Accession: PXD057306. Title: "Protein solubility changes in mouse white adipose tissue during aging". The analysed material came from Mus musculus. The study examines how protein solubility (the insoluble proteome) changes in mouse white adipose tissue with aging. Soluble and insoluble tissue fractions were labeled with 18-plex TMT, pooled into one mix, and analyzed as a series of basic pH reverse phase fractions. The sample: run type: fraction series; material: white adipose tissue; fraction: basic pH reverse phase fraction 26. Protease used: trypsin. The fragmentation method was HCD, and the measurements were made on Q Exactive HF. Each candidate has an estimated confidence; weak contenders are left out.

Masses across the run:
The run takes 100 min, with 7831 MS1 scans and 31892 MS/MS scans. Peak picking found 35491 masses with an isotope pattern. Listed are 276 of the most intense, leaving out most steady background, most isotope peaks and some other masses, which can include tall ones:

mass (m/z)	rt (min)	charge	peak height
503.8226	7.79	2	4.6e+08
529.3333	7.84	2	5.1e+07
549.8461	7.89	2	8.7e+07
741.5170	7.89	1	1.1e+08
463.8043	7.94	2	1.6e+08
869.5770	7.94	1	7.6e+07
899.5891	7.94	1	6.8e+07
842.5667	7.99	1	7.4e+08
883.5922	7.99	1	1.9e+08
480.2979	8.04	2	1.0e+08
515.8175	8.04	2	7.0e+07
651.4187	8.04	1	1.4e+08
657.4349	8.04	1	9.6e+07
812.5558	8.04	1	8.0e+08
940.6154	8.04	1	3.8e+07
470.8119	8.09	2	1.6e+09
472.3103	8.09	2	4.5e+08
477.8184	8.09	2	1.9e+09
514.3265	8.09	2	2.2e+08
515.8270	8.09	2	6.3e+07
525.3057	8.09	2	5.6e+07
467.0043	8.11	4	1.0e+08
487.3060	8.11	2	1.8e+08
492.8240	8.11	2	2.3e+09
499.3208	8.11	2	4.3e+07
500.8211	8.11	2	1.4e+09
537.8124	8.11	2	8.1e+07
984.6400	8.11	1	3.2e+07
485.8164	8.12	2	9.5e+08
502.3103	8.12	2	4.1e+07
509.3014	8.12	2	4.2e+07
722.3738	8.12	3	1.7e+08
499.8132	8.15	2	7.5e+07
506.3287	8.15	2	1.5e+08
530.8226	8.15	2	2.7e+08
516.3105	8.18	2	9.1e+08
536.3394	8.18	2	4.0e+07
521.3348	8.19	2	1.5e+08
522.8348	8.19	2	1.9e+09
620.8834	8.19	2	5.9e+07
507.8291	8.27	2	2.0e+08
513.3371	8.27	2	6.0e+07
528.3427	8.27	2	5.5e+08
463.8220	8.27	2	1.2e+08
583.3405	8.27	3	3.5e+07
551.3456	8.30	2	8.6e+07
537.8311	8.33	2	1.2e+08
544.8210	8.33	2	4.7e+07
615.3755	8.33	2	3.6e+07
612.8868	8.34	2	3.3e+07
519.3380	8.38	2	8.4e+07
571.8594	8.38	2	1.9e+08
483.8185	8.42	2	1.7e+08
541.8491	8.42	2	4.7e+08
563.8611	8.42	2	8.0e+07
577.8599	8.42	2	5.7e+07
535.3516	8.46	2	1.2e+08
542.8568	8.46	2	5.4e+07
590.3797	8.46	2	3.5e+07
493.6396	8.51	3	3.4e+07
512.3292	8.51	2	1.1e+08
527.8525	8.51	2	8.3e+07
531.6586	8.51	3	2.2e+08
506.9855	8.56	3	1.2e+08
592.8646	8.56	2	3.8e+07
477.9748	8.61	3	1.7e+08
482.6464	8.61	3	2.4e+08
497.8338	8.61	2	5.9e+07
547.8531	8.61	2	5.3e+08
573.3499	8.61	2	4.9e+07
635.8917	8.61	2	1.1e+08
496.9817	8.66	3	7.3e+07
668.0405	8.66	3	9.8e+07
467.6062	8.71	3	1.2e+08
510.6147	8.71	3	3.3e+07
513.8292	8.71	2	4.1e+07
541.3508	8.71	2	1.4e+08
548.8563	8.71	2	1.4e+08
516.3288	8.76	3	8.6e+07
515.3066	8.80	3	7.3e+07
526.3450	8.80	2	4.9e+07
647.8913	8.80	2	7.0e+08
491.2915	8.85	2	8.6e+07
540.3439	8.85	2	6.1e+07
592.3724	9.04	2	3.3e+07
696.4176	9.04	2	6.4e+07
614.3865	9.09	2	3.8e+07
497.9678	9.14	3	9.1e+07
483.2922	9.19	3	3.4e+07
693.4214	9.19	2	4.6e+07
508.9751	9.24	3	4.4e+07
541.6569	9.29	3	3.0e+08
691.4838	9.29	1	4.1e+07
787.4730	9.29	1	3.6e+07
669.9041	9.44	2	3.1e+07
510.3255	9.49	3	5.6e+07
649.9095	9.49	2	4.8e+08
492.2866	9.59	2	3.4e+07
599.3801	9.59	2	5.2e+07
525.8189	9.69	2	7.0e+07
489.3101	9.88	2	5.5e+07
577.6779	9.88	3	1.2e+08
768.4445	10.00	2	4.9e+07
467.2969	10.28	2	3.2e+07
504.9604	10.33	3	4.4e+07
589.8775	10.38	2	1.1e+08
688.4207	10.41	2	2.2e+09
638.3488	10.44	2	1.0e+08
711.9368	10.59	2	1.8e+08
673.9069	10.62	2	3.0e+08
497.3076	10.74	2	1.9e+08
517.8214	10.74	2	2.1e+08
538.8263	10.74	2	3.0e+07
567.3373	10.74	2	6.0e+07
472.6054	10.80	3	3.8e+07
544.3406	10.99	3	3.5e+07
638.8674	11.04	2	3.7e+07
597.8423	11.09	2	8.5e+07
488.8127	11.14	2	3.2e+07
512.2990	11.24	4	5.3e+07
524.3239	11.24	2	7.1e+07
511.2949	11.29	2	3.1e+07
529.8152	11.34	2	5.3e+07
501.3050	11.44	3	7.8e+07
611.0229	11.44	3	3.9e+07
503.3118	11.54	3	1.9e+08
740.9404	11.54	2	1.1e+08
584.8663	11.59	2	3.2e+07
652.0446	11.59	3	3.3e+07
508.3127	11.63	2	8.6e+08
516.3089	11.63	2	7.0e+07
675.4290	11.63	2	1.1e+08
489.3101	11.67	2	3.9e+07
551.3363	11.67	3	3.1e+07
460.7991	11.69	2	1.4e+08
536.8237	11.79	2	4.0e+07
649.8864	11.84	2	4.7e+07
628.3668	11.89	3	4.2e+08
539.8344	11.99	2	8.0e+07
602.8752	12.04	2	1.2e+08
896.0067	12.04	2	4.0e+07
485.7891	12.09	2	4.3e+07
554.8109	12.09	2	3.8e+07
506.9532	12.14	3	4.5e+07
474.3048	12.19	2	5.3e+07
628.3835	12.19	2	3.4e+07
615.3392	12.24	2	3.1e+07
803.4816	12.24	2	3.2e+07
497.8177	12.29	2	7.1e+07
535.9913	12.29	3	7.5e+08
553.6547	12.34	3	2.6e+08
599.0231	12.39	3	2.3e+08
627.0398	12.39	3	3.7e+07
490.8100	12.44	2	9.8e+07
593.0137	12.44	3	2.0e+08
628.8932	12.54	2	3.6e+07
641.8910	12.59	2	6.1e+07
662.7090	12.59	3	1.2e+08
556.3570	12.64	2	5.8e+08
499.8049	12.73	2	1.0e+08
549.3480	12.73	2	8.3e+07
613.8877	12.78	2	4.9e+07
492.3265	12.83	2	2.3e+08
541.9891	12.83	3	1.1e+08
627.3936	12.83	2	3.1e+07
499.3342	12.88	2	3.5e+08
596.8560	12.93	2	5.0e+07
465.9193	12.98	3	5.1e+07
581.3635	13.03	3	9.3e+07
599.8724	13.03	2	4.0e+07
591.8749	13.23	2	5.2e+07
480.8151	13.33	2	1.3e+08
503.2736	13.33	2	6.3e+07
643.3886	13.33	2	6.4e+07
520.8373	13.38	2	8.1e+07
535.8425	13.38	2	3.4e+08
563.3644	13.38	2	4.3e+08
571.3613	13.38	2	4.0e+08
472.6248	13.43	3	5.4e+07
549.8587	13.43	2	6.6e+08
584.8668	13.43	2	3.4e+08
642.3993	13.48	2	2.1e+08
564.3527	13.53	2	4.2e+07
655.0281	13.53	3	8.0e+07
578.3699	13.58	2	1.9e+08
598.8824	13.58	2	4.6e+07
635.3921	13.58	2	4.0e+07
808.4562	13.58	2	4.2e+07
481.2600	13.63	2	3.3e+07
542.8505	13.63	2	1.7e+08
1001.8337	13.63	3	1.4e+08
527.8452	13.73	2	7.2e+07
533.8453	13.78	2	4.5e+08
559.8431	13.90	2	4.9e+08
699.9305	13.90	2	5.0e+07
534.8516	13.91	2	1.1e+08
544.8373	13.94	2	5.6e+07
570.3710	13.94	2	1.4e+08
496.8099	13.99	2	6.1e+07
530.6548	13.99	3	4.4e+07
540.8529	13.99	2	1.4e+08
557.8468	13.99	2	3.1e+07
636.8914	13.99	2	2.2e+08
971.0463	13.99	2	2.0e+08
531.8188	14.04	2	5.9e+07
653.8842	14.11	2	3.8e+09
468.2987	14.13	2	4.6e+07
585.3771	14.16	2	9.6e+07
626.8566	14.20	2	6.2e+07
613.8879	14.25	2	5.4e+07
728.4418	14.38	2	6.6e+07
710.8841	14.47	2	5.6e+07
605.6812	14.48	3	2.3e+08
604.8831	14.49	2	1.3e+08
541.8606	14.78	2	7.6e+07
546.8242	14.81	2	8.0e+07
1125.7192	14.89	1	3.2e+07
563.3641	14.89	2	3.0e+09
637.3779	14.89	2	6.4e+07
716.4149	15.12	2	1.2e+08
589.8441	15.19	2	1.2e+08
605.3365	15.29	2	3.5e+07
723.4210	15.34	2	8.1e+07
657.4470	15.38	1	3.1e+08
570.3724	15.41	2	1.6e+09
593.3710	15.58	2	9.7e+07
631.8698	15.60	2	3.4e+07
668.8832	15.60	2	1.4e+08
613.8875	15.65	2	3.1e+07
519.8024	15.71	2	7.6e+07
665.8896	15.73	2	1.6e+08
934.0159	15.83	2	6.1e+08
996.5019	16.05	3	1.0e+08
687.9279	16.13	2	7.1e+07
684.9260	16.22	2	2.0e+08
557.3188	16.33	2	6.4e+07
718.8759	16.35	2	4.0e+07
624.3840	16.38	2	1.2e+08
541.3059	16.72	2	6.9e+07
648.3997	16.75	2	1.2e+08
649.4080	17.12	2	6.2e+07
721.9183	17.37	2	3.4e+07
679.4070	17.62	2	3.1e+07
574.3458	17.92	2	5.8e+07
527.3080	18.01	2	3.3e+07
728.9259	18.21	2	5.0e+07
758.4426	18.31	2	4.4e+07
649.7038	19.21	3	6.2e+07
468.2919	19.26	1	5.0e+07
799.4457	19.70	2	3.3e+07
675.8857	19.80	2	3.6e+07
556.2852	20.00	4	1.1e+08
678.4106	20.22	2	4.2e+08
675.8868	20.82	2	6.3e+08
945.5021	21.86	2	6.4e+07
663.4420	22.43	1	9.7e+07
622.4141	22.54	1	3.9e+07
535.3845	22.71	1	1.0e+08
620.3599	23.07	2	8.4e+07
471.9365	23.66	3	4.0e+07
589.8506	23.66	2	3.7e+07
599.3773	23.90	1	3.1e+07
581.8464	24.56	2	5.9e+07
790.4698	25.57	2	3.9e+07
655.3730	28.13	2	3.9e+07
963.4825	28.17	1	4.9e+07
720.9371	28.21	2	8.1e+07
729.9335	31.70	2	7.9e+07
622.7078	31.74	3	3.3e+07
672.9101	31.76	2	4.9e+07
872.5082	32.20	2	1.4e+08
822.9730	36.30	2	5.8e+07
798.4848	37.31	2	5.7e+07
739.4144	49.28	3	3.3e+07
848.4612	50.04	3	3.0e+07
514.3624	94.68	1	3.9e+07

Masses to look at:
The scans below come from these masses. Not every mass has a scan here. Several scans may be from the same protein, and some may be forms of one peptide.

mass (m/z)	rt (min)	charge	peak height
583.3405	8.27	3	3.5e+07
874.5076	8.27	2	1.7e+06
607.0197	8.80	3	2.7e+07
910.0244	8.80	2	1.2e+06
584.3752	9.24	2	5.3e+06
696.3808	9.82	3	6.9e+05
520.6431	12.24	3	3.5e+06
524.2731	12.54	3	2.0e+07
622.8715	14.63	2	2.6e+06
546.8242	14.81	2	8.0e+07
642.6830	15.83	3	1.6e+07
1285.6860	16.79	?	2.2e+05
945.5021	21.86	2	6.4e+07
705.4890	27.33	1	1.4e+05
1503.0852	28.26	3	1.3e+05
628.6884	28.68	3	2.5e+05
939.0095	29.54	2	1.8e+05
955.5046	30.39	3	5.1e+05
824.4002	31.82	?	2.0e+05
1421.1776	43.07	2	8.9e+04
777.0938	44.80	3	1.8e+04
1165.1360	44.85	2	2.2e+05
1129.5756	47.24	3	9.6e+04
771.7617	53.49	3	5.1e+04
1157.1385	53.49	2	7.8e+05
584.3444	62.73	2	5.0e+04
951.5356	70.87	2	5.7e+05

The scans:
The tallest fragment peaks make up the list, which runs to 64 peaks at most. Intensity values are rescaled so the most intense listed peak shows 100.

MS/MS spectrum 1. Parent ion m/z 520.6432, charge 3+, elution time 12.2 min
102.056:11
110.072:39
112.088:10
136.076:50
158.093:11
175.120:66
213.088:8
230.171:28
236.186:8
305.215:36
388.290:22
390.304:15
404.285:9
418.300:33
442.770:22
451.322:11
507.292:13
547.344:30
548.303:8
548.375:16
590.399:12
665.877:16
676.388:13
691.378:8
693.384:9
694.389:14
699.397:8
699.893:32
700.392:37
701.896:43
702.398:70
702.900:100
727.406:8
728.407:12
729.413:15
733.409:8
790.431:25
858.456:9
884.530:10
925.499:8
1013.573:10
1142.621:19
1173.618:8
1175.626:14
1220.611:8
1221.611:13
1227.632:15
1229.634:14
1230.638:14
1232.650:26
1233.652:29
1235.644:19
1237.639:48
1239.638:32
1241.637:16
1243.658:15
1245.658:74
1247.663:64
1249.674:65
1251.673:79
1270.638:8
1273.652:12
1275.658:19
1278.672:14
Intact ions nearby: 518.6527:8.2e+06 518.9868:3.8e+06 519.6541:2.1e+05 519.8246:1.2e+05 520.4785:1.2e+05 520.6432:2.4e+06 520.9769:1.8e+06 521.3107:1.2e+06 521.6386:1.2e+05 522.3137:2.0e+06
Fragment assignments:
- y1, 175.120
- y5, 884.530
- y5++, 442.770
- y6, 1013.573
- y6++, 507.292
- y7, 1142.621
- b1, 418.300
- b2, 547.344
- b3, 676.388
- b4, 733.409
- b5, 790.431
- y1-NH3, 158.093
- y2-NH3, 590.399
- a1, 390.304
- immonium E, 102.056
- immonium R-NH3, 112.088
- immonium Y, 136.076
- intact tag, 305.215
First choice: (+304.21)-IEEGGYK(+304.21)R, 0.99
From: NAD-capped RNA hydrolase NUDT12 (Nudt12, Q9DCN1)

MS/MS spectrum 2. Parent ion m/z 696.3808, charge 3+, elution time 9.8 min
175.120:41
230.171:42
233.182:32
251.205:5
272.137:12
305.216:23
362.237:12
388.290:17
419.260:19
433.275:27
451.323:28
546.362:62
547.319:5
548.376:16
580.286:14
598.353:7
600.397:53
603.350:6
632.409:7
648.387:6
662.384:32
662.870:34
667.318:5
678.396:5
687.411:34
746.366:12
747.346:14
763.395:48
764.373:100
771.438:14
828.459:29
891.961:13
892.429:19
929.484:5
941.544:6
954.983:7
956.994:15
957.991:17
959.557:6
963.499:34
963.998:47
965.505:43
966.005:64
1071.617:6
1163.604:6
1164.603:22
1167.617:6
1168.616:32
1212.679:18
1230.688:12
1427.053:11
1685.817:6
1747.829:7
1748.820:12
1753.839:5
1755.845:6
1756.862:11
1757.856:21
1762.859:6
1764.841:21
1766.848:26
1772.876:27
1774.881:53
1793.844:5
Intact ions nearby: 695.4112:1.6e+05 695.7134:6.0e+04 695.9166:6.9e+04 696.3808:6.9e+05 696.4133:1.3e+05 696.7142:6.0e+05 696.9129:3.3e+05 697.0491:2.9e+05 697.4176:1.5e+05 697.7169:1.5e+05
Fragment assignments:
- y1, 175.120
- y5, 580.286
- y6, 667.318
- y7, 764.373
- y8, 892.429
- y9++, 662.870
- b1, 419.260
- b2, 547.319
- b4, 763.395
- b5++, 598.353
- b6++, 662.384
- y2-NH3, 272.137
- y7-NH3, 747.346
- b4-NH3, 746.366
- intact tag, 305.216
First choice: (+304.21)-NQTDK(+304.21)QPSGSFNR, 0.99
From: Leiomodin-1 (Lmod1, Q8BVA4)

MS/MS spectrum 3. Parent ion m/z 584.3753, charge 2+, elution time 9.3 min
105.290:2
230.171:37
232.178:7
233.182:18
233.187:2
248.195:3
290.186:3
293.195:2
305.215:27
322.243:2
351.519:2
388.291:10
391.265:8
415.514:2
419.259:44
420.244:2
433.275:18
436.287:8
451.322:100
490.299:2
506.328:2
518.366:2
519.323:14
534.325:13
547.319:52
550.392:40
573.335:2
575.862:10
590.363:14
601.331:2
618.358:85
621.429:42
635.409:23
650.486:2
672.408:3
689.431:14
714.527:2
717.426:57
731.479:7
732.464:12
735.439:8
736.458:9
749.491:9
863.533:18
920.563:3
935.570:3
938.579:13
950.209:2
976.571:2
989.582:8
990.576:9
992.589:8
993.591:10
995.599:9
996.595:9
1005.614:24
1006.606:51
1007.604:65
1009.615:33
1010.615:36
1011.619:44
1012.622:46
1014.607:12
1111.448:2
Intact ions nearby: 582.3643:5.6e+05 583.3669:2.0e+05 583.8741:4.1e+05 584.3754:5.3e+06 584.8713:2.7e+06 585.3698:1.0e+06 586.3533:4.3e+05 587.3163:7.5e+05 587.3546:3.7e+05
Fragment assignments:
- y1, 451.322
- y2, 550.392
- y3, 621.429
- b2, 433.275
- b3, 490.299
- b4, 547.319
- b5, 618.358
- b6, 717.426
- a4, 519.323
- a5, 590.363
- a6, 689.431
- precursor-NH3++, 575.862
- intact tag, 305.215
First choice: (+304.21)-AGGGAVK(+304.21), 0.40; else another sequence or form, 0.60
From: Uncharacterized protein (1700084E18Rik, Q8BSC6), if the peptide is right

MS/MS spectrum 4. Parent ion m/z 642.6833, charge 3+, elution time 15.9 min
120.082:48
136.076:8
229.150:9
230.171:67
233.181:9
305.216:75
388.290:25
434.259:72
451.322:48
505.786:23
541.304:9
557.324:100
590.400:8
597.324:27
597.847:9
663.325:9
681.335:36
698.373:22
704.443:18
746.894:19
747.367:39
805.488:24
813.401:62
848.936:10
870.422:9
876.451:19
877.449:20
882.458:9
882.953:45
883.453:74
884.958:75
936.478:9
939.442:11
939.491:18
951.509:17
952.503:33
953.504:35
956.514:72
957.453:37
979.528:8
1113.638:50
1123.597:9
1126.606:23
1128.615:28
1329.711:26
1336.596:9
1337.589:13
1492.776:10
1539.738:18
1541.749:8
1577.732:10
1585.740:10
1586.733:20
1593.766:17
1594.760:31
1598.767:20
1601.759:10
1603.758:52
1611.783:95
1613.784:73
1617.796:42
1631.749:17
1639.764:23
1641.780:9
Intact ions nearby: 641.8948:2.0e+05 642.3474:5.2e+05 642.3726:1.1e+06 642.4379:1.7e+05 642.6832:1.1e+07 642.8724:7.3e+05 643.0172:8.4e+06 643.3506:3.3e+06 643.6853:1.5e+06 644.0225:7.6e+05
Fragment assignments:
- y1, 451.322
- y7, 1113.638
- y7++, 557.324
- y9, 1329.711
- y10, 1492.776
- y10++, 746.894
- b1, 434.259
- b2, 597.324
- b3, 698.373
- b4, 813.401
- b5, 870.422
- b6, 957.453
- y2-NH3, 590.400
- y3-NH3, 704.443
- y4-NH3, 805.488
- b6-H2O, 939.442
- immonium F, 120.082
- immonium Y, 136.076
- intact tag, 305.216
First choice: (+304.21)-EYTDGSFTNRK(+304.21), 0.99
From: Ceruloplasmin (Cp, Q61147)

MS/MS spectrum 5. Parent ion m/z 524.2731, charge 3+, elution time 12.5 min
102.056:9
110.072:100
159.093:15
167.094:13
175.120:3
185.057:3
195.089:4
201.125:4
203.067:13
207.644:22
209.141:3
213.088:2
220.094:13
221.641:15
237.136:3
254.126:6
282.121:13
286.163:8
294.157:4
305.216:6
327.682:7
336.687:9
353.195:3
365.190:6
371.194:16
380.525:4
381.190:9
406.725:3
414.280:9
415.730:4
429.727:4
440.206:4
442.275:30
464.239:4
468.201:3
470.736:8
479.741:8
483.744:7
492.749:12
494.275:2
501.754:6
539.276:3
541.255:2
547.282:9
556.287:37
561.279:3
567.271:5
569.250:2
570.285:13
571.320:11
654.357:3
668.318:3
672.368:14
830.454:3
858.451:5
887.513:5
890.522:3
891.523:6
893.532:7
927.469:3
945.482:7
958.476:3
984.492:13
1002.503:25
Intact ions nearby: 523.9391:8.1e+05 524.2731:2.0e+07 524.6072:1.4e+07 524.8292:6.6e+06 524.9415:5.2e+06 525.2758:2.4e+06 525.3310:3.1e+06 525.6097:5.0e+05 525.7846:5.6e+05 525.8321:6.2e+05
Fragment assignments:
- y2, 220.094
- b1, 442.275
- b1++, 221.641
- b2, 571.320
- b2++, 286.163
- b3, 672.368
- b3++, 336.687
- b4, 858.451
- b4++, 429.727
- b5, 945.482
- b6, 1002.503
- b6++, 501.754
- b7++, 570.285
- y2-NH3, 203.067
- b3-H2O, 654.357
- b3-H2O++, 327.682
- b5-H2O, 927.469
- b5-H2O++, 464.239
- b6-H2O, 984.492
- b6-H2O++, 492.749
- b7-H2O++, 561.279
- a1, 414.280
- a4, 830.454
- int(GH-CO), 167.094
- int(GH), 195.089
- int(IS), 201.125
- int(HV-CO), 209.141
- int(HV), 237.136
- int(SGH), 282.121
- int(GHV), 294.157
- int(SGHV), 381.190
- int(WSGH), 468.201
- immonium E, 102.056
- immonium H, 110.072
- immonium W, 159.093
- intact tag, 305.216
First choice: (+304.21)-HETWSGHVISN, 0.99
From: Calcium-regulated heat stable protein 1 (Carhsp1, Q9CR86)

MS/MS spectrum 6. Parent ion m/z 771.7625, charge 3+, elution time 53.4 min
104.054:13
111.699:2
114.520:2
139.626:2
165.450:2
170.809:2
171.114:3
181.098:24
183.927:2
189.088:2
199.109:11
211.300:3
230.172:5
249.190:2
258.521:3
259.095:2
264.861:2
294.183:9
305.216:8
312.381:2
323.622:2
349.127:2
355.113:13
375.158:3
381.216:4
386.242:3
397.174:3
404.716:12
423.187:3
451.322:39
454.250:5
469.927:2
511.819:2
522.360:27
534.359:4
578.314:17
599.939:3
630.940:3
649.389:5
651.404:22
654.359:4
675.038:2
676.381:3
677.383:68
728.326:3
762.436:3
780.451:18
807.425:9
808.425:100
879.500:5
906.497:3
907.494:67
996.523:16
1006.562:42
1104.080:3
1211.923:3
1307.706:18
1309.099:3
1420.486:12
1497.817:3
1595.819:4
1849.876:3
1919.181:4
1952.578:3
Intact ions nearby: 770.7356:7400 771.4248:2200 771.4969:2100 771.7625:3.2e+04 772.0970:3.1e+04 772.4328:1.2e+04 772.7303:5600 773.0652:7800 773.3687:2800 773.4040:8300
Fragment assignments:
- y1, 451.322
- y2, 522.360
- y3, 651.404
- y4, 780.451
- y6, 996.523
- y9, 1307.706
- y9++, 654.359
- b3, 578.314
- b4, 677.383
- b5, 808.425
- b6, 907.494
- b7, 1006.562
- y4-H2O, 762.436
- a4, 649.389
- a6, 879.500
- int(PT-CO), 171.114
- int(PT-H2O), 181.098
- int(PT), 199.109
- int(EE), 259.095
- immonium M, 104.054
- intact tag, 305.216
First choice: (+304.21)-GESVMVVPTLSEEEAK(+304.21), 0.99
From: Peroxiredoxin-6 (Prdx6, O08709)

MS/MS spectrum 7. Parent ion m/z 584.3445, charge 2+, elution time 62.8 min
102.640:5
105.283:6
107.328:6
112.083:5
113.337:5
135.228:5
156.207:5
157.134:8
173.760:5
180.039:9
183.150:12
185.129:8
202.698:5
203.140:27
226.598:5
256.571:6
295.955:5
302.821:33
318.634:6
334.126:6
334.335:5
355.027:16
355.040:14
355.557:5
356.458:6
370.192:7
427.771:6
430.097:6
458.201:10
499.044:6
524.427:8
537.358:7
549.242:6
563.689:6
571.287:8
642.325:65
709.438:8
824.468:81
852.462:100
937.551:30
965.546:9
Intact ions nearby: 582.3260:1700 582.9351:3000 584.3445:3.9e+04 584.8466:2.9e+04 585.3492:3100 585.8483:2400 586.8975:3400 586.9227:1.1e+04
Fragment assignments:
- y2, 203.140
- b6, 642.325
- b8, 852.462
- b9, 965.546
- y2-H2O, 185.129
- a8, 824.468
- a9, 937.551
First choice: (+42.01)-AAAVTWIPLLA, 0.80; else another sequence or form, 0.20
From: Alpha-sarcoglycan (Sgca, P82350), if the peptide is right

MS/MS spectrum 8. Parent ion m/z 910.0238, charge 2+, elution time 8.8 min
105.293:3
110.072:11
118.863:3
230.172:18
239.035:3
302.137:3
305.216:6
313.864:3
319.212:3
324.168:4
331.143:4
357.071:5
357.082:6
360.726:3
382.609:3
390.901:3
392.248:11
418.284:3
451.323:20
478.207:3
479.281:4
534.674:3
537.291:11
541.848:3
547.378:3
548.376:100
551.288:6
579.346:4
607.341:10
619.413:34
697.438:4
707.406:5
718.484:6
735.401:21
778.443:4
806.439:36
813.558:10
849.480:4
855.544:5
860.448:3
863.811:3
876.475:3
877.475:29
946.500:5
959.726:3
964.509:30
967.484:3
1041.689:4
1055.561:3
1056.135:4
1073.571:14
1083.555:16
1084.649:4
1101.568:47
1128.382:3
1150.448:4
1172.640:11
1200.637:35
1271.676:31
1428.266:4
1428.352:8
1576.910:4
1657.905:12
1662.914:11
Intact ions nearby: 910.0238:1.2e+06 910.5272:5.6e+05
Fragment assignments:
- y1, 451.323
- y2, 548.376
- y3, 619.413
- y4, 718.484
- y5, 855.544
- y8, 1084.649
- b1, 392.248
- b2, 479.281
- b3, 607.341
- b4, 735.401
- b5, 806.439
- b6, 877.475
- b7, 964.509
- b8, 1101.568
- b8++, 551.288
- b9, 1200.637
- b10, 1271.676
- b6-NH3, 860.448
- b7-H2O, 946.500
- b8-H2O, 1083.555
- a3, 579.346
- a4, 707.406
- a5, 778.443
- a6, 849.480
- a8, 1073.571
- a9, 1172.640
- int(SHV), 324.168
- immonium H, 110.072
- intact tag, 305.216
First choice: (+304.21)-SSQQAASHVAPK(+304.21), 0.99
From: Ceruloplasmin (Cp, Q61147)

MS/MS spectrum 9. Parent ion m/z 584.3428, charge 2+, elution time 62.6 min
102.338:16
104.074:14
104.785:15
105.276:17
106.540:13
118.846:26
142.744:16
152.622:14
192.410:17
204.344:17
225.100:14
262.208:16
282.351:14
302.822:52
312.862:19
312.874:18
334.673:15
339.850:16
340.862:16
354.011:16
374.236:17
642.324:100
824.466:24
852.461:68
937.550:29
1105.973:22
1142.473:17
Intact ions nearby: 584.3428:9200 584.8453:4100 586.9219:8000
Fragment assignments:
- b6, 642.324
- b8, 852.461
- a8, 824.466
First choice: (+42.01)-AAAVTWIPLLA, 0.60; else another sequence or form, 0.40
From: Alpha-sarcoglycan (Sgca, P82350), if the peptide is right

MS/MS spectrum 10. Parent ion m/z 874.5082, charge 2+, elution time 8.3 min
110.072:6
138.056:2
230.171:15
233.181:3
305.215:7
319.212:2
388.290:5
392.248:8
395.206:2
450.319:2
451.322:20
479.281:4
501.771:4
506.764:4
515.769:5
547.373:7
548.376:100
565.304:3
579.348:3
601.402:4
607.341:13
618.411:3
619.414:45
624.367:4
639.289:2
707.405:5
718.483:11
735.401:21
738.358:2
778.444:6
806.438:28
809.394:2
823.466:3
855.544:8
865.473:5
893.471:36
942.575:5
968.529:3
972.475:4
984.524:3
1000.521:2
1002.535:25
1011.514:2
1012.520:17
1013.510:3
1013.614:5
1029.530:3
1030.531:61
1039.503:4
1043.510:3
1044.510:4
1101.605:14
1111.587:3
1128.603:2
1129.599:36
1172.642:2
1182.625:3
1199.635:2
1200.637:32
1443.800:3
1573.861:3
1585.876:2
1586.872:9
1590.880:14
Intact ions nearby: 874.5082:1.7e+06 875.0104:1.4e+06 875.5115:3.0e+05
Fragment assignments:
- y1, 451.322
- y2, 548.376
- y3, 619.414
- y4, 718.483
- y5, 855.544
- y6, 942.575
- y7, 1013.614
- b1, 392.248
- b2, 479.281
- b3, 607.341
- b4, 735.401
- b5, 806.438
- b6, 893.471
- b7, 1030.531
- b7++, 515.769
- b8, 1129.599
- b8++, 565.304
- b9, 1200.637
- y3-H2O, 601.402
- b7-H2O, 1012.520
- b7-NH3, 1013.510
- b7-H2O++, 506.764
- b8-H2O, 1111.587
- b9-H2O, 1182.625
- a3, 579.348
- a4, 707.405
- a5, 778.444
- a6, 865.473
- a7, 1002.535
- a8, 1101.605
- a9, 1172.642
- int(ASHV), 395.206
- immonium H, 110.072
- intact tag, 305.215
First choice: (+304.21)-SSQQASHVAPK(+304.21), 0.99
From: a variant or close relative of Ceruloplasmin (Cp, Q61147)

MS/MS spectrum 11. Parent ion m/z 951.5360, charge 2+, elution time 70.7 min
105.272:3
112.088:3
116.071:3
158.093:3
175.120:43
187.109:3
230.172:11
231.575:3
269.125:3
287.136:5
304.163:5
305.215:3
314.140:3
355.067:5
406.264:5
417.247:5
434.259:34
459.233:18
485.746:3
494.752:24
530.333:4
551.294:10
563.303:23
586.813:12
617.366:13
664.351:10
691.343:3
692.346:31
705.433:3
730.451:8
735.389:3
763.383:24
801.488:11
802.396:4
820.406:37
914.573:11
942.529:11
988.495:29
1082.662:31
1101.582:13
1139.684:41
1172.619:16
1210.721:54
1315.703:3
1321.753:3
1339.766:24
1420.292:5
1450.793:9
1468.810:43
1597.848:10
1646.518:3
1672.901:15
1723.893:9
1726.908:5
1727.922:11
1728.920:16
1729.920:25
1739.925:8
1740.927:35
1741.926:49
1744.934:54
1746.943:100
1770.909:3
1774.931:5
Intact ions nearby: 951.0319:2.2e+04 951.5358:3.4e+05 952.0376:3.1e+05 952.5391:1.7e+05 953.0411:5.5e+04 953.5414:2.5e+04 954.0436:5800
Fragment assignments:
- y1, 175.120
- y2, 304.163
- y3, 417.247
- y4, 530.333
- y5, 617.366
- y6, 730.451
- y7, 801.488
- y8, 914.573
- y10, 1082.662
- y11, 1139.684
- y12, 1210.721
- y13, 1339.766
- y14, 1468.810
- b1, 434.259
- b2, 563.303
- b3, 692.346
- b4, 763.383
- b5, 820.406
- b7, 988.495
- b8, 1101.582
- b9, 1172.619
- y1-NH3, 158.093
- y2-NH3, 287.136
- y13-H2O, 1321.753
- y14-H2O, 1450.793
- b5-H2O, 802.396
- a1, 406.264
- a3, 664.351
- a4, 735.389
- precursor-H2O++, 942.529
- immonium R-NH3, 112.088
- intact tag, 305.215
First choice: (+304.21)-EEEAGPALALSLIER, 0.99
From: 1-phosphatidylinositol 4,5-bisphosphate phosphodiesterase delta-1 (Plcd1, Q8R3B1)

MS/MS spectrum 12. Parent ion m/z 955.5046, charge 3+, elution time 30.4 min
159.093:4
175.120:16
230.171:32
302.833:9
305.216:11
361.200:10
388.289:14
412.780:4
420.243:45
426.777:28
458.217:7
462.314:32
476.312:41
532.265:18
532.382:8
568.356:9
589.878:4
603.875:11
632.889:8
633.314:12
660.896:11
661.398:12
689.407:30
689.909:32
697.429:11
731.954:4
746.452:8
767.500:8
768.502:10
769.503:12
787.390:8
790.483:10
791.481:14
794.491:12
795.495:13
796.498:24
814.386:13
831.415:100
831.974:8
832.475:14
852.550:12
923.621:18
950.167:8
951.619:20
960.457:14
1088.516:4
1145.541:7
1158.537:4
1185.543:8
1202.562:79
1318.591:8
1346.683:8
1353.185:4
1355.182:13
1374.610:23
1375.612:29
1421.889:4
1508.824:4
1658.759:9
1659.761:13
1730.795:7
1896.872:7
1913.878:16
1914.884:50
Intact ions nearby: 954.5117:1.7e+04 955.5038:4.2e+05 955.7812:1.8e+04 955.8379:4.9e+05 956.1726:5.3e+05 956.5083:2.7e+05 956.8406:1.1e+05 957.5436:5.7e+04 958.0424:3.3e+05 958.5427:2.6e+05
Fragment assignments:
- y1, 175.120
- y2, 361.200
- y4, 532.265
- y5, 633.314
- y7, 831.415
- y8, 960.457
- y9, 1088.516
- y10, 1145.541
- y11, 1202.562
- y13, 1374.610
- y17, 1658.759
- y20, 1913.878
- b1, 420.243
- b2, 852.550
- b2++, 426.777
- b3, 951.619
- b3++, 476.312
- b5++, 568.356
- b6++, 603.875
- b8++, 660.896
- b9++, 689.407
- b12++, 831.974
- y3-NH3, 458.217
- y7-NH3, 814.386
- y11-NH3, 1185.543
- y20-NH3, 1896.872
- a3, 923.621
- int(K(+304.21)V), 532.382
- immonium W, 159.093
- intact tag, 305.216
- b8++ M+1, 661.398
- b9++ M+1, 689.909
- b12++ M+1, 832.475
- y13 M+1, 1375.612
- y17 M+1, 1659.761
First choice: (+304.21)-DK(+304.21)VPSAGGGIGDGGQEPTTGNWR, 0.99
From: a variant or close relative of Dynamin-1-like protein (Dnm1l, Q8K1M6)

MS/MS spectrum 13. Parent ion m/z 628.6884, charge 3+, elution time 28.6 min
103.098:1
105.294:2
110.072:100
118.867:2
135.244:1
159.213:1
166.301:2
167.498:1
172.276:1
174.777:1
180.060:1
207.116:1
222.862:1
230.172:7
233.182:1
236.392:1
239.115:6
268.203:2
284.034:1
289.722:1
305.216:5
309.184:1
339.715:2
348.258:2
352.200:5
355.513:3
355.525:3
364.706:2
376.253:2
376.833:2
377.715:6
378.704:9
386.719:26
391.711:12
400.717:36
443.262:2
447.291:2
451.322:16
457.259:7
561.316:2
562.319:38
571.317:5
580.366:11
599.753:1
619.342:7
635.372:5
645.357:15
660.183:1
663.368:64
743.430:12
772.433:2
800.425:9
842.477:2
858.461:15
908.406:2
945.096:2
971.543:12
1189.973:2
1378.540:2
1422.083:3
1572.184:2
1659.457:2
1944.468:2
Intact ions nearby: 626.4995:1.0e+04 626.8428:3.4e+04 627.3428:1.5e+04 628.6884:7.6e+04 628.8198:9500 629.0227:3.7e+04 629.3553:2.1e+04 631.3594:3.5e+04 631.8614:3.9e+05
Fragment assignments:
- y1, 451.322
- y2, 580.366
- y3, 743.430
- y4, 858.461
- y5, 971.543
- b1, 376.253
- b2, 447.291
- b3, 562.319
- b4, 663.368
- b5, 800.425
- b5++, 400.717
- b6++, 457.259
- b8++, 571.317
- b4-H2O, 645.357
- b5-H2O++, 391.711
- a1, 348.258
- a4, 635.372
- a5, 772.433
- int(TH), 239.115
- int(THL), 352.200
- immonium H, 110.072
- intact tag, 305.216
First choice: (+304.21)-AADTHLIDYEK(+304.21), 0.99
From: Ectonucleoside triphosphate diphosphohydrolase 5 (Entpd5, Q9WUZ9)

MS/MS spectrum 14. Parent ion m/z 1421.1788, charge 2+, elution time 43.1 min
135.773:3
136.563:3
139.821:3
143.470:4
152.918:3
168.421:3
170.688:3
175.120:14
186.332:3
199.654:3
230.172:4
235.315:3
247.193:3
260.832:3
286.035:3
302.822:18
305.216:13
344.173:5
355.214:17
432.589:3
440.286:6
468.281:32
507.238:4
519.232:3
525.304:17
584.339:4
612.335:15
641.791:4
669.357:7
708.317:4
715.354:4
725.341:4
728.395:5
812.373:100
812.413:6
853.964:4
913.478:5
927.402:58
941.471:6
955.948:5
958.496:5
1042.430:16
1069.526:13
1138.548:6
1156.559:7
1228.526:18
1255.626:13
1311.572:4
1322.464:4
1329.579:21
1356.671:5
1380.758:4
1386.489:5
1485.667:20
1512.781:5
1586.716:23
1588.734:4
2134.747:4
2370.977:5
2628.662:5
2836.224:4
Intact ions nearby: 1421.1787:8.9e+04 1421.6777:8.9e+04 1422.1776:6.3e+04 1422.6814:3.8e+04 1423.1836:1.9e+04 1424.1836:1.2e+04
Fragment assignments:
- y1, 175.120
- y5, 725.341
- y6, 812.373
- y7, 927.402
- y8, 1042.430
- y10, 1228.526
- y11, 1329.579
- y13, 1485.667
- y14, 1586.716
- b1, 468.281
- b2, 525.304
- b3, 612.335
- b4, 669.357
- b7, 941.471
- b8, 1069.526
- b9, 1156.559
- b10, 1255.626
- b11, 1356.671
- b13, 1512.781
- y2-NH3, 344.173
- y3-NH3, 507.238
- y5-NH3, 708.317
- y11-H2O, 1311.572
- b9-H2O, 1138.548
- a1, 440.286
- a3, 584.339
- a7, 913.478
- intact tag, 305.216
First choice: (+304.21)-YGSGSGQQSVTGVTSVDDSNSYWR, 0.99
From: Stromal cell-derived factor 2 (Sdf2, Q9DCT5)

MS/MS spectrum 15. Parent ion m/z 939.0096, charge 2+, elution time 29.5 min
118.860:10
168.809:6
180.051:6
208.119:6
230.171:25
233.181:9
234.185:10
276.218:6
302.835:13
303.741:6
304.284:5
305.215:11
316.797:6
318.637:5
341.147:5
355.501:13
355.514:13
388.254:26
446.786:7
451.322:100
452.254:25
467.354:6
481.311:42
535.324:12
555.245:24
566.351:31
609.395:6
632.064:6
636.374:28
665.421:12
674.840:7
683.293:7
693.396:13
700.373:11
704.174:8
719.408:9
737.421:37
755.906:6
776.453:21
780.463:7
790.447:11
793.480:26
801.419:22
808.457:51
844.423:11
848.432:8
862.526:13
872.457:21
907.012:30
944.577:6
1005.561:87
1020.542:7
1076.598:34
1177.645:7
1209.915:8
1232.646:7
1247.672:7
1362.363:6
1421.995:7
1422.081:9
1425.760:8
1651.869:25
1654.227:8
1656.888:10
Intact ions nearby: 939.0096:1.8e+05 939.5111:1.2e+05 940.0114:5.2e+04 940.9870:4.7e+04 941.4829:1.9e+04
Fragment assignments:
- y1, 451.322
- y2, 566.351
- y3, 665.421
- y4, 793.480
- y6, 1005.561
- y7, 1076.598
- y8, 1177.645
- y10, 1425.760
- b1, 452.254
- b3, 700.373
- b4, 801.419
- b5, 872.457
- y4-NH3, 776.453
- b2-CH4SO, 535.324
- b3-CH4SO, 636.374
- b4-CH4SO, 737.421
- b5-CH4SO, 808.457
- b7-CH4SO, 1020.542
- b9-CH4SO, 1247.672
- precursor-CH4SO++, 907.012
- int(PDQ), 341.147
- int(PDQVD), 555.245
- intact tag, 305.215
First choice: (+304.21)-M(+15.99)FTTAPDQVDK(+304.21), 0.99
From: Ceruloplasmin (Cp, Q61147)

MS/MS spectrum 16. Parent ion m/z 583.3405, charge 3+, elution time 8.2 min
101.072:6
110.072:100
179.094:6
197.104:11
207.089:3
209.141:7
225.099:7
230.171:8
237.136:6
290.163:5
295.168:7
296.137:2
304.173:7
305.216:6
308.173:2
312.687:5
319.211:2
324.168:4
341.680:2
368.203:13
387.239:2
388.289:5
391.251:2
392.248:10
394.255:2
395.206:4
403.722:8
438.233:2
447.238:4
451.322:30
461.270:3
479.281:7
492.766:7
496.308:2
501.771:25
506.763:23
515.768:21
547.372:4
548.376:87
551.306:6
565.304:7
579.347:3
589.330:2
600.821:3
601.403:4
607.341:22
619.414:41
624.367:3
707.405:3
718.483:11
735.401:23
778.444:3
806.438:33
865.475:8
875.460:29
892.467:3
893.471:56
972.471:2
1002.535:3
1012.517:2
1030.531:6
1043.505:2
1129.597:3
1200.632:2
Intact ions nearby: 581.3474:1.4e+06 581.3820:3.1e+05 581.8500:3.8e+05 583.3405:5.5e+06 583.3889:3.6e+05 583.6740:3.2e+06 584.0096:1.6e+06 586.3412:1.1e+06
Same neutral mass as scan 10, in a different charge state and at about the same time. Shared peaks include scan 10's b7++, b8, b8++, b9, y1, y2, y3 and y4.
Fragment assignments:
- y1, 451.322
- y2, 548.376
- y3, 619.414
- y4, 718.483
- b1, 392.248
- b2, 479.281
- b3, 607.341
- b4, 735.401
- b5, 806.438
- b6, 893.471
- b7, 1030.531
- b7++, 515.768
- b8, 1129.597
- b8++, 565.304
- b9, 1200.632
- b9++, 600.821
- y3-H2O, 601.403
- b2-H2O, 461.270
- b3-H2O, 589.330
- b6-H2O, 875.460
- b7-H2O, 1012.517
- b7-H2O++, 506.763
- a3, 579.347
- a4, 707.405
- a5, 778.444
- a6, 865.475
- a7, 1002.535
- int(SH-CO), 197.104
- int(SH-H2O), 207.089
- int(HV-CO), 209.141
- int(SH), 225.099
- int(HV), 237.136
- int(ASH), 296.137
- int(HVA), 308.173
- int(SHV), 324.168
- int(ASHV), 395.206
- immonium Q, 101.072
- immonium H, 110.072
- intact tag, 305.216
First choice: (+304.21)-SSQQASHVAPK(+304.21), 0.99
From: a variant or close relative of Ceruloplasmin (Cp, Q61147)

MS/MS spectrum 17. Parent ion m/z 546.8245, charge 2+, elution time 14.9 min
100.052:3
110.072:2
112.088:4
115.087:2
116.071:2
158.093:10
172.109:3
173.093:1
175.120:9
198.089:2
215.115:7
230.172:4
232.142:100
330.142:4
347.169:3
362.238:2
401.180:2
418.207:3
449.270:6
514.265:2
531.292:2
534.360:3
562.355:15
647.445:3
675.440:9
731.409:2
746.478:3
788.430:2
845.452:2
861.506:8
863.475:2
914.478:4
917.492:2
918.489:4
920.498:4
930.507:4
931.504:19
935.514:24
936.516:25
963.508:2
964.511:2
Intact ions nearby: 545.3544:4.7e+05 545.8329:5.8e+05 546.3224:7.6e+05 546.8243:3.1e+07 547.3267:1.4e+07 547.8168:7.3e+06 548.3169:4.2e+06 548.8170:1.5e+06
Fragment assignments:
- y1, 175.120
- y2, 232.142
- y3, 347.169
- y4, 418.207
- y5, 531.292
- y7, 731.409
- b1, 362.238
- b2, 449.270
- b3, 562.355
- b4, 675.440
- b5, 746.478
- b6, 861.506
- y1-NH3, 158.093
- y2-NH3, 215.115
- y3-NH3, 330.142
- y4-NH3, 401.180
- y5-NH3, 514.265
- a3, 534.360
- a4, 647.445
- immonium R-NH3, 112.088
First choice: (+304.21)-GSLLADGR, 0.99
From: Ceruloplasmin (Cp, Q61147)

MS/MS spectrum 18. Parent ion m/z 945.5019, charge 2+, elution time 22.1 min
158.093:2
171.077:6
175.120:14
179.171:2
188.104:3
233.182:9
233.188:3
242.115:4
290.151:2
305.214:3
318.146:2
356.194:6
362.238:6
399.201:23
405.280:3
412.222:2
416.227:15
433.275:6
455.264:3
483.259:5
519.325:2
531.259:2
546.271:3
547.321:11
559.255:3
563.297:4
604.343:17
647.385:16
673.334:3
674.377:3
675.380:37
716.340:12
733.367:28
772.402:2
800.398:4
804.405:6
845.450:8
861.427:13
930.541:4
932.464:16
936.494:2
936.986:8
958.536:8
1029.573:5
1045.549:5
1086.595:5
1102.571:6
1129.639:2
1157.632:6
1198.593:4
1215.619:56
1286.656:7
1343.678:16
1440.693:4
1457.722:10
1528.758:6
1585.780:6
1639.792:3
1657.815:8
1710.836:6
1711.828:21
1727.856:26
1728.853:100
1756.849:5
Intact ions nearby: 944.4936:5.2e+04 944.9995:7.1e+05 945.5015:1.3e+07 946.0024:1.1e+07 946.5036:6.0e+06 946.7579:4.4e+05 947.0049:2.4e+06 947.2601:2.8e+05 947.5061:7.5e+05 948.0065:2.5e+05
Fragment assignments:
- y1, 175.120
- y11, 1343.678
- y13, 1457.722
- y14, 1528.758
- b1, 362.238
- b2, 433.275
- b4, 547.321
- y1-NH3, 158.093
- y13-NH3, 1440.693
- a2, 405.280
- a4, 519.325
- precursor-H2O++, 936.494
- precursor-NH3++, 936.986
- intact tag, 305.214
First choice: (+304.21)-GAGGTFVFRGQFEGR, 0.90
From: Serine/threonine-protein kinase/endoribonuclease IRE2 (Ern2, Q9Z2E3)

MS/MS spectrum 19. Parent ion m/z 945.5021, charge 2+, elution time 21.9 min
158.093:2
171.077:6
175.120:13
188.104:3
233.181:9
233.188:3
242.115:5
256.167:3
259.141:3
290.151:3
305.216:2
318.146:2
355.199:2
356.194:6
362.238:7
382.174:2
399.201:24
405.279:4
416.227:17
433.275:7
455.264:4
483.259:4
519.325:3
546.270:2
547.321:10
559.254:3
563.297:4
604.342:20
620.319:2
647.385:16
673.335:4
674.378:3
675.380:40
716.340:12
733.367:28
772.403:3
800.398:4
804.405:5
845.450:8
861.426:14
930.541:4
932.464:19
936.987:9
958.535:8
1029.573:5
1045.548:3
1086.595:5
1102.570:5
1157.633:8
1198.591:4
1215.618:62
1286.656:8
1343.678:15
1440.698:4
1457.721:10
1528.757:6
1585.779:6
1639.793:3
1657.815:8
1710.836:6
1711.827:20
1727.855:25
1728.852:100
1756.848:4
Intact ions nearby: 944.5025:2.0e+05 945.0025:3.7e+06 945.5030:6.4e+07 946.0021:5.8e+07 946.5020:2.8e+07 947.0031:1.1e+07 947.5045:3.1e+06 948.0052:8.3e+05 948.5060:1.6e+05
Same precursor as scan 18 and at about the same time. Shared peaks include scan 18's b1, b2, b4, y1, y11, y13 and y14.
Fragment assignments:
- y1, 175.120
- y11, 1343.678
- y13, 1457.721
- y14, 1528.757
- b1, 362.238
- b2, 433.275
- b4, 547.321
- y1-NH3, 158.093
- y13-NH3, 1440.698
- a2, 405.279
- a4, 519.325
- precursor-NH3++, 936.987
- intact tag, 305.216
First choice: (+304.21)-GAGGTFVFRGQFEGR, 0.90
From: Serine/threonine-protein kinase/endoribonuclease IRE2 (Ern2, Q9Z2E3)

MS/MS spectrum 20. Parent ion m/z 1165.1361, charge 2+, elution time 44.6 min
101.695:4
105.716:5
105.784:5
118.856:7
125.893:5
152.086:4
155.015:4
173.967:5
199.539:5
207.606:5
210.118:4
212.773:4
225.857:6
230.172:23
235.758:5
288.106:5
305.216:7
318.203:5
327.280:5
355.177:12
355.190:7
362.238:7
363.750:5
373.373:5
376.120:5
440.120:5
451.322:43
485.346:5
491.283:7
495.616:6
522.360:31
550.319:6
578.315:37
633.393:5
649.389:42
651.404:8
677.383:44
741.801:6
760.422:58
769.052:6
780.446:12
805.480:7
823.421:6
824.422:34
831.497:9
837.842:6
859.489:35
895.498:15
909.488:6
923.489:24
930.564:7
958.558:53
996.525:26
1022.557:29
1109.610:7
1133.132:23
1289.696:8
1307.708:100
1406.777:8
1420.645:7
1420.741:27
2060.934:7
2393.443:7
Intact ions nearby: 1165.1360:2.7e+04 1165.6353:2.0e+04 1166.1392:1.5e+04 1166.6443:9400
Against scan 6, this peptide measures about 15.99 Da heavier. Recurring here: scan 6's b3, b4, y1, y2, y3, y4, y6 and y9. Moved by the same mass: that scan's b5 to 824.422, b6 to 923.489, b7 to 1022.557.
Fragment assignments:
- y1, 451.322
- y2, 522.360
- y3, 651.404
- y4, 780.446
- y5, 909.488
- y6, 996.525
- y7, 1109.610
- y9, 1307.708
- y10, 1406.777
- b1, 362.238
- b2, 491.283
- b3, 578.315
- b4, 677.383
- b5, 824.422
- b6, 923.489
- b7, 1022.557
- y3-H2O, 633.393
- y9-H2O, 1289.696
- b5-CH4SO, 760.422
- b6-CH4SO, 859.489
- b7-CH4SO, 958.558
- a3, 550.319
- a4, 649.389
- a6, 895.498
- precursor-CH4SO++, 1133.132
- intact tag, 305.216
First choice: (+304.21)-GESVM(+15.99)VVPTLSEEEAK(+304.21), 0.99
From: Peroxiredoxin-6 (Prdx6, O08709)

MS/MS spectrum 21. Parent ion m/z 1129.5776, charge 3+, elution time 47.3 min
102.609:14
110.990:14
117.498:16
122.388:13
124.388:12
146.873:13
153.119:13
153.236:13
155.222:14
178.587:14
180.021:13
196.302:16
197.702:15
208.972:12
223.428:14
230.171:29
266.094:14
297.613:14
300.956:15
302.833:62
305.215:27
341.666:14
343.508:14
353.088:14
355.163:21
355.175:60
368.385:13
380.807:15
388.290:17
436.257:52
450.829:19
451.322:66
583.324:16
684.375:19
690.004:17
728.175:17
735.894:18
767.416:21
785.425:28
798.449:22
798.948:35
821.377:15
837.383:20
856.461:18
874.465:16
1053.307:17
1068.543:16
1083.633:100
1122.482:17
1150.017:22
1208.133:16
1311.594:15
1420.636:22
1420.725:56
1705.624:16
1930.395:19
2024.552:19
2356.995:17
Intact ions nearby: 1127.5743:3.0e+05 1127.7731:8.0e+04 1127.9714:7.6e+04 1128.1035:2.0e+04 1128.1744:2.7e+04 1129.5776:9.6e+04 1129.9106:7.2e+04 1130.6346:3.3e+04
Fragment assignments:
- y1, 451.322
- b1, 436.257
- b2, 583.324
- b3, 684.375
- b4, 785.425
- b5, 856.461
- b7, 1068.543
- b4-H2O, 767.416
- intact tag, 305.215
First choice: (+304.21)-MFTTAPDQVDK(+304.21)EDEDFQESNK(+304.21), 0.90
From: Ceruloplasmin (Cp, Q61147)

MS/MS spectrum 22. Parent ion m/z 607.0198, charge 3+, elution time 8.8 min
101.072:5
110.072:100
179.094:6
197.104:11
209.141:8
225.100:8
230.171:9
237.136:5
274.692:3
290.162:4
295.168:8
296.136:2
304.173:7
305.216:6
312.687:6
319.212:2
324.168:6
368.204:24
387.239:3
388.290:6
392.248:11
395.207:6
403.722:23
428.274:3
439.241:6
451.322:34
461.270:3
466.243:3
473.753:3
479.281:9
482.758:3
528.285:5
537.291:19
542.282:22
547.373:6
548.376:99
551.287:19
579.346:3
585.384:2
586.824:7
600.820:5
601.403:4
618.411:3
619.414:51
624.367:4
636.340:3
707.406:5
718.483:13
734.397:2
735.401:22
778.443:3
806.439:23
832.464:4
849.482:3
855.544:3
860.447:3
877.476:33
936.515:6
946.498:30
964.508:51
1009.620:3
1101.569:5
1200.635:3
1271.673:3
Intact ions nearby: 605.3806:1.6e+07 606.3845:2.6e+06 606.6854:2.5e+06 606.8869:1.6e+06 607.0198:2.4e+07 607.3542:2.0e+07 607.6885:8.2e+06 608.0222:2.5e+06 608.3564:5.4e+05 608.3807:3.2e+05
Same neutral mass as scan 8, in a different charge state and at about the same time. Recurring here: that scan's b8++, b9, b10, y1, y2, y3, y4 and y5.
Fragment assignments:
- y1, 451.322
- y2, 548.376
- y2++, 274.692
- y3, 619.414
- y4, 718.483
- y5, 855.544
- y5++, 428.274
- b1, 392.248
- b2, 479.281
- b4, 735.401
- b5, 806.439
- b6, 877.476
- b7, 964.508
- b8, 1101.569
- b8++, 551.287
- b9, 1200.635
- b9++, 600.820
- b10, 1271.673
- b10++, 636.340
- y3-H2O, 601.403
- b2-H2O, 461.270
- b6-NH3, 860.447
- b7-H2O, 946.498
- b8-H2O++, 542.282
- a3, 579.346
- a4, 707.406
- a5, 778.443
- a6, 849.482
- a7, 936.515
- int(SH-CO), 197.104
- int(HV-CO), 209.141
- int(SH), 225.100
- int(HV), 237.136
- int(ASH), 296.136
- int(SHV), 324.168
- int(ASHV), 395.207
- immonium Q, 101.072
- immonium H, 110.072
- intact tag, 305.216
First choice: (+304.21)-SSQQAASHVAPK(+304.21), 0.99
From: Ceruloplasmin (Cp, Q61147)

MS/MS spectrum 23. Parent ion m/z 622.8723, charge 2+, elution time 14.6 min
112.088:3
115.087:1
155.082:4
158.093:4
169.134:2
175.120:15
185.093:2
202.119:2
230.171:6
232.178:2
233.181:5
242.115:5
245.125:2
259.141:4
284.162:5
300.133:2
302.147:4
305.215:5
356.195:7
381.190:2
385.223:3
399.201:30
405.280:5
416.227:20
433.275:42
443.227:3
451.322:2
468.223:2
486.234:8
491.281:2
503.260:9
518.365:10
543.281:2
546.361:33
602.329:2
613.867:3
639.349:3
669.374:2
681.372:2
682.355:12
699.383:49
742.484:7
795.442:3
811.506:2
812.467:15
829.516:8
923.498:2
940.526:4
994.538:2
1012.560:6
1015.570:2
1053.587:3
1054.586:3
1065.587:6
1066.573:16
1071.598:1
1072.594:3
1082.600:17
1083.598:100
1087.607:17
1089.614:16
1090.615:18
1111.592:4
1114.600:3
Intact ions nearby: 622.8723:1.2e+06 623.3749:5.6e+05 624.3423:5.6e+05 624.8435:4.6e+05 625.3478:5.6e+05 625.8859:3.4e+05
Fragment assignments:
- y1, 175.120
- y4, 416.227
- y5, 503.260
- y6, 602.329
- y7, 699.383
- y8, 812.467
- b1, 433.275
- b2, 546.361
- b4, 742.484
- b5, 829.516
- y1-NH3, 158.093
- y2-NH3, 245.125
- y3-NH3, 302.147
- y4-NH3, 399.201
- y5-NH3, 486.234
- y7-H2O, 681.372
- y7-NH3, 682.355
- y8-NH3, 795.442
- b5-H2O, 811.506
- b8-NH3, 1053.587
- a1, 405.280
- a2, 518.365
- precursor-H2O++, 613.867
- int(PG), 155.082
- int(SP), 185.093
- int(SPG), 242.115
- int(PVS), 284.162
- immonium R-NH3, 112.088
- intact tag, 305.215
- b8-NH3 M+1, 1054.586
First choice: (+304.21)-QIPVSPGSR, 0.99
From: Transmembrane protein 88 (Tmem88, Q9D0N8)

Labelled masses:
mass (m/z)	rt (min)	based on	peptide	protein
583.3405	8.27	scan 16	(+304.21)-SSQQASHVAPK(+304.21)	a variant or close relative of Cp
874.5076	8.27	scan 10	(+304.21)-SSQQASHVAPK(+304.21)	a variant or close relative of Cp
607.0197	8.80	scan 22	(+304.21)-SSQQAASHVAPK(+304.21)	Cp
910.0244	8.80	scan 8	(+304.21)-SSQQAASHVAPK(+304.21)	Cp
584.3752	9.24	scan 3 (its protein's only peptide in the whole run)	(+304.21)-AGGGAVK(+304.21) (only a guess)	Uncharacterized protein (Q8BSC6), if the peptide is right (rests on one peptide)
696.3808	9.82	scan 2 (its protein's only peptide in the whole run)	(+304.21)-NQTDK(+304.21)QPSGSFNR	Lmod1 (rests on one peptide)
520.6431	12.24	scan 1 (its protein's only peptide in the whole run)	(+304.21)-IEEGGYK(+304.21)R	Nudt12 (rests on one peptide)
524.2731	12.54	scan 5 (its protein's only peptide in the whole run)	(+304.21)-HETWSGHVISN	Carhsp1 (rests on one peptide)
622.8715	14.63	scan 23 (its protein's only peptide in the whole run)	(+304.21)-QIPVSPGSR	Tmem88 (rests on one peptide)
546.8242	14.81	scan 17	(+304.21)-GSLLADGR	Cp
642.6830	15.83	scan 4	(+304.21)-EYTDGSFTNRK(+304.21)	Cp
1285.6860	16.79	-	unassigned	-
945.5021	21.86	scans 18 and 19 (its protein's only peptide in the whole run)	(+304.21)-GAGGTFVFRGQFEGR	Ern2 (rests on one peptide)
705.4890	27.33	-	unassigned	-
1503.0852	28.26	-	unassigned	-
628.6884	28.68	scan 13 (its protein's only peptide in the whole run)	(+304.21)-AADTHLIDYEK(+304.21)	Entpd5 (rests on one peptide)
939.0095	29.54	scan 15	(+304.21)-M(+15.99)FTTAPDQVDK(+304.21)	Cp
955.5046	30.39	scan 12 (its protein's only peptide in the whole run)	(+304.21)-DK(+304.21)VPSAGGGIGDGGQEPTTGNWR	a variant or close relative of Dnm1l (rests on one peptide)
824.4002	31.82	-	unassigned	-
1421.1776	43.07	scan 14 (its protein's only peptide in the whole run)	(+304.21)-YGSGSGQQSVTGVTSVDDSNSYWR	Sdf2 (rests on one peptide)
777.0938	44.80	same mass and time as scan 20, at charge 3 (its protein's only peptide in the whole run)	(+304.21)-GESVM(+15.99)VVPTLSEEEAK(+304.21)	Prdx6 (rests on one peptide)
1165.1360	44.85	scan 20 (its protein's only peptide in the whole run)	(+304.21)-GESVM(+15.99)VVPTLSEEEAK(+304.21)	Prdx6 (rests on one peptide)
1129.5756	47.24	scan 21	(+304.21)-MFTTAPDQVDK(+304.21)EDEDFQESNK(+304.21)	Cp
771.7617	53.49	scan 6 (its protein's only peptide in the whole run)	(+304.21)-GESVMVVPTLSEEEAK(+304.21)	Prdx6 (rests on one peptide)
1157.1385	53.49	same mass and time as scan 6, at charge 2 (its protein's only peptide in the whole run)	(+304.21)-GESVMVVPTLSEEEAK(+304.21)	Prdx6 (rests on one peptide)
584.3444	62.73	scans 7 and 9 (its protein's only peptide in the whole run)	(+42.01)-AAAVTWIPLLA (uncertain)	Sgca, if the peptide is right (rests on one peptide)
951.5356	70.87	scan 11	(+304.21)-EEEAGPALALSLIER	Plcd1

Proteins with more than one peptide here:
- Scans 4, 8, 10, 15, 16, 17, 21 and 22: 6 peptides of Ceruloplasmin (Cp, Q61147) or of its close relatives.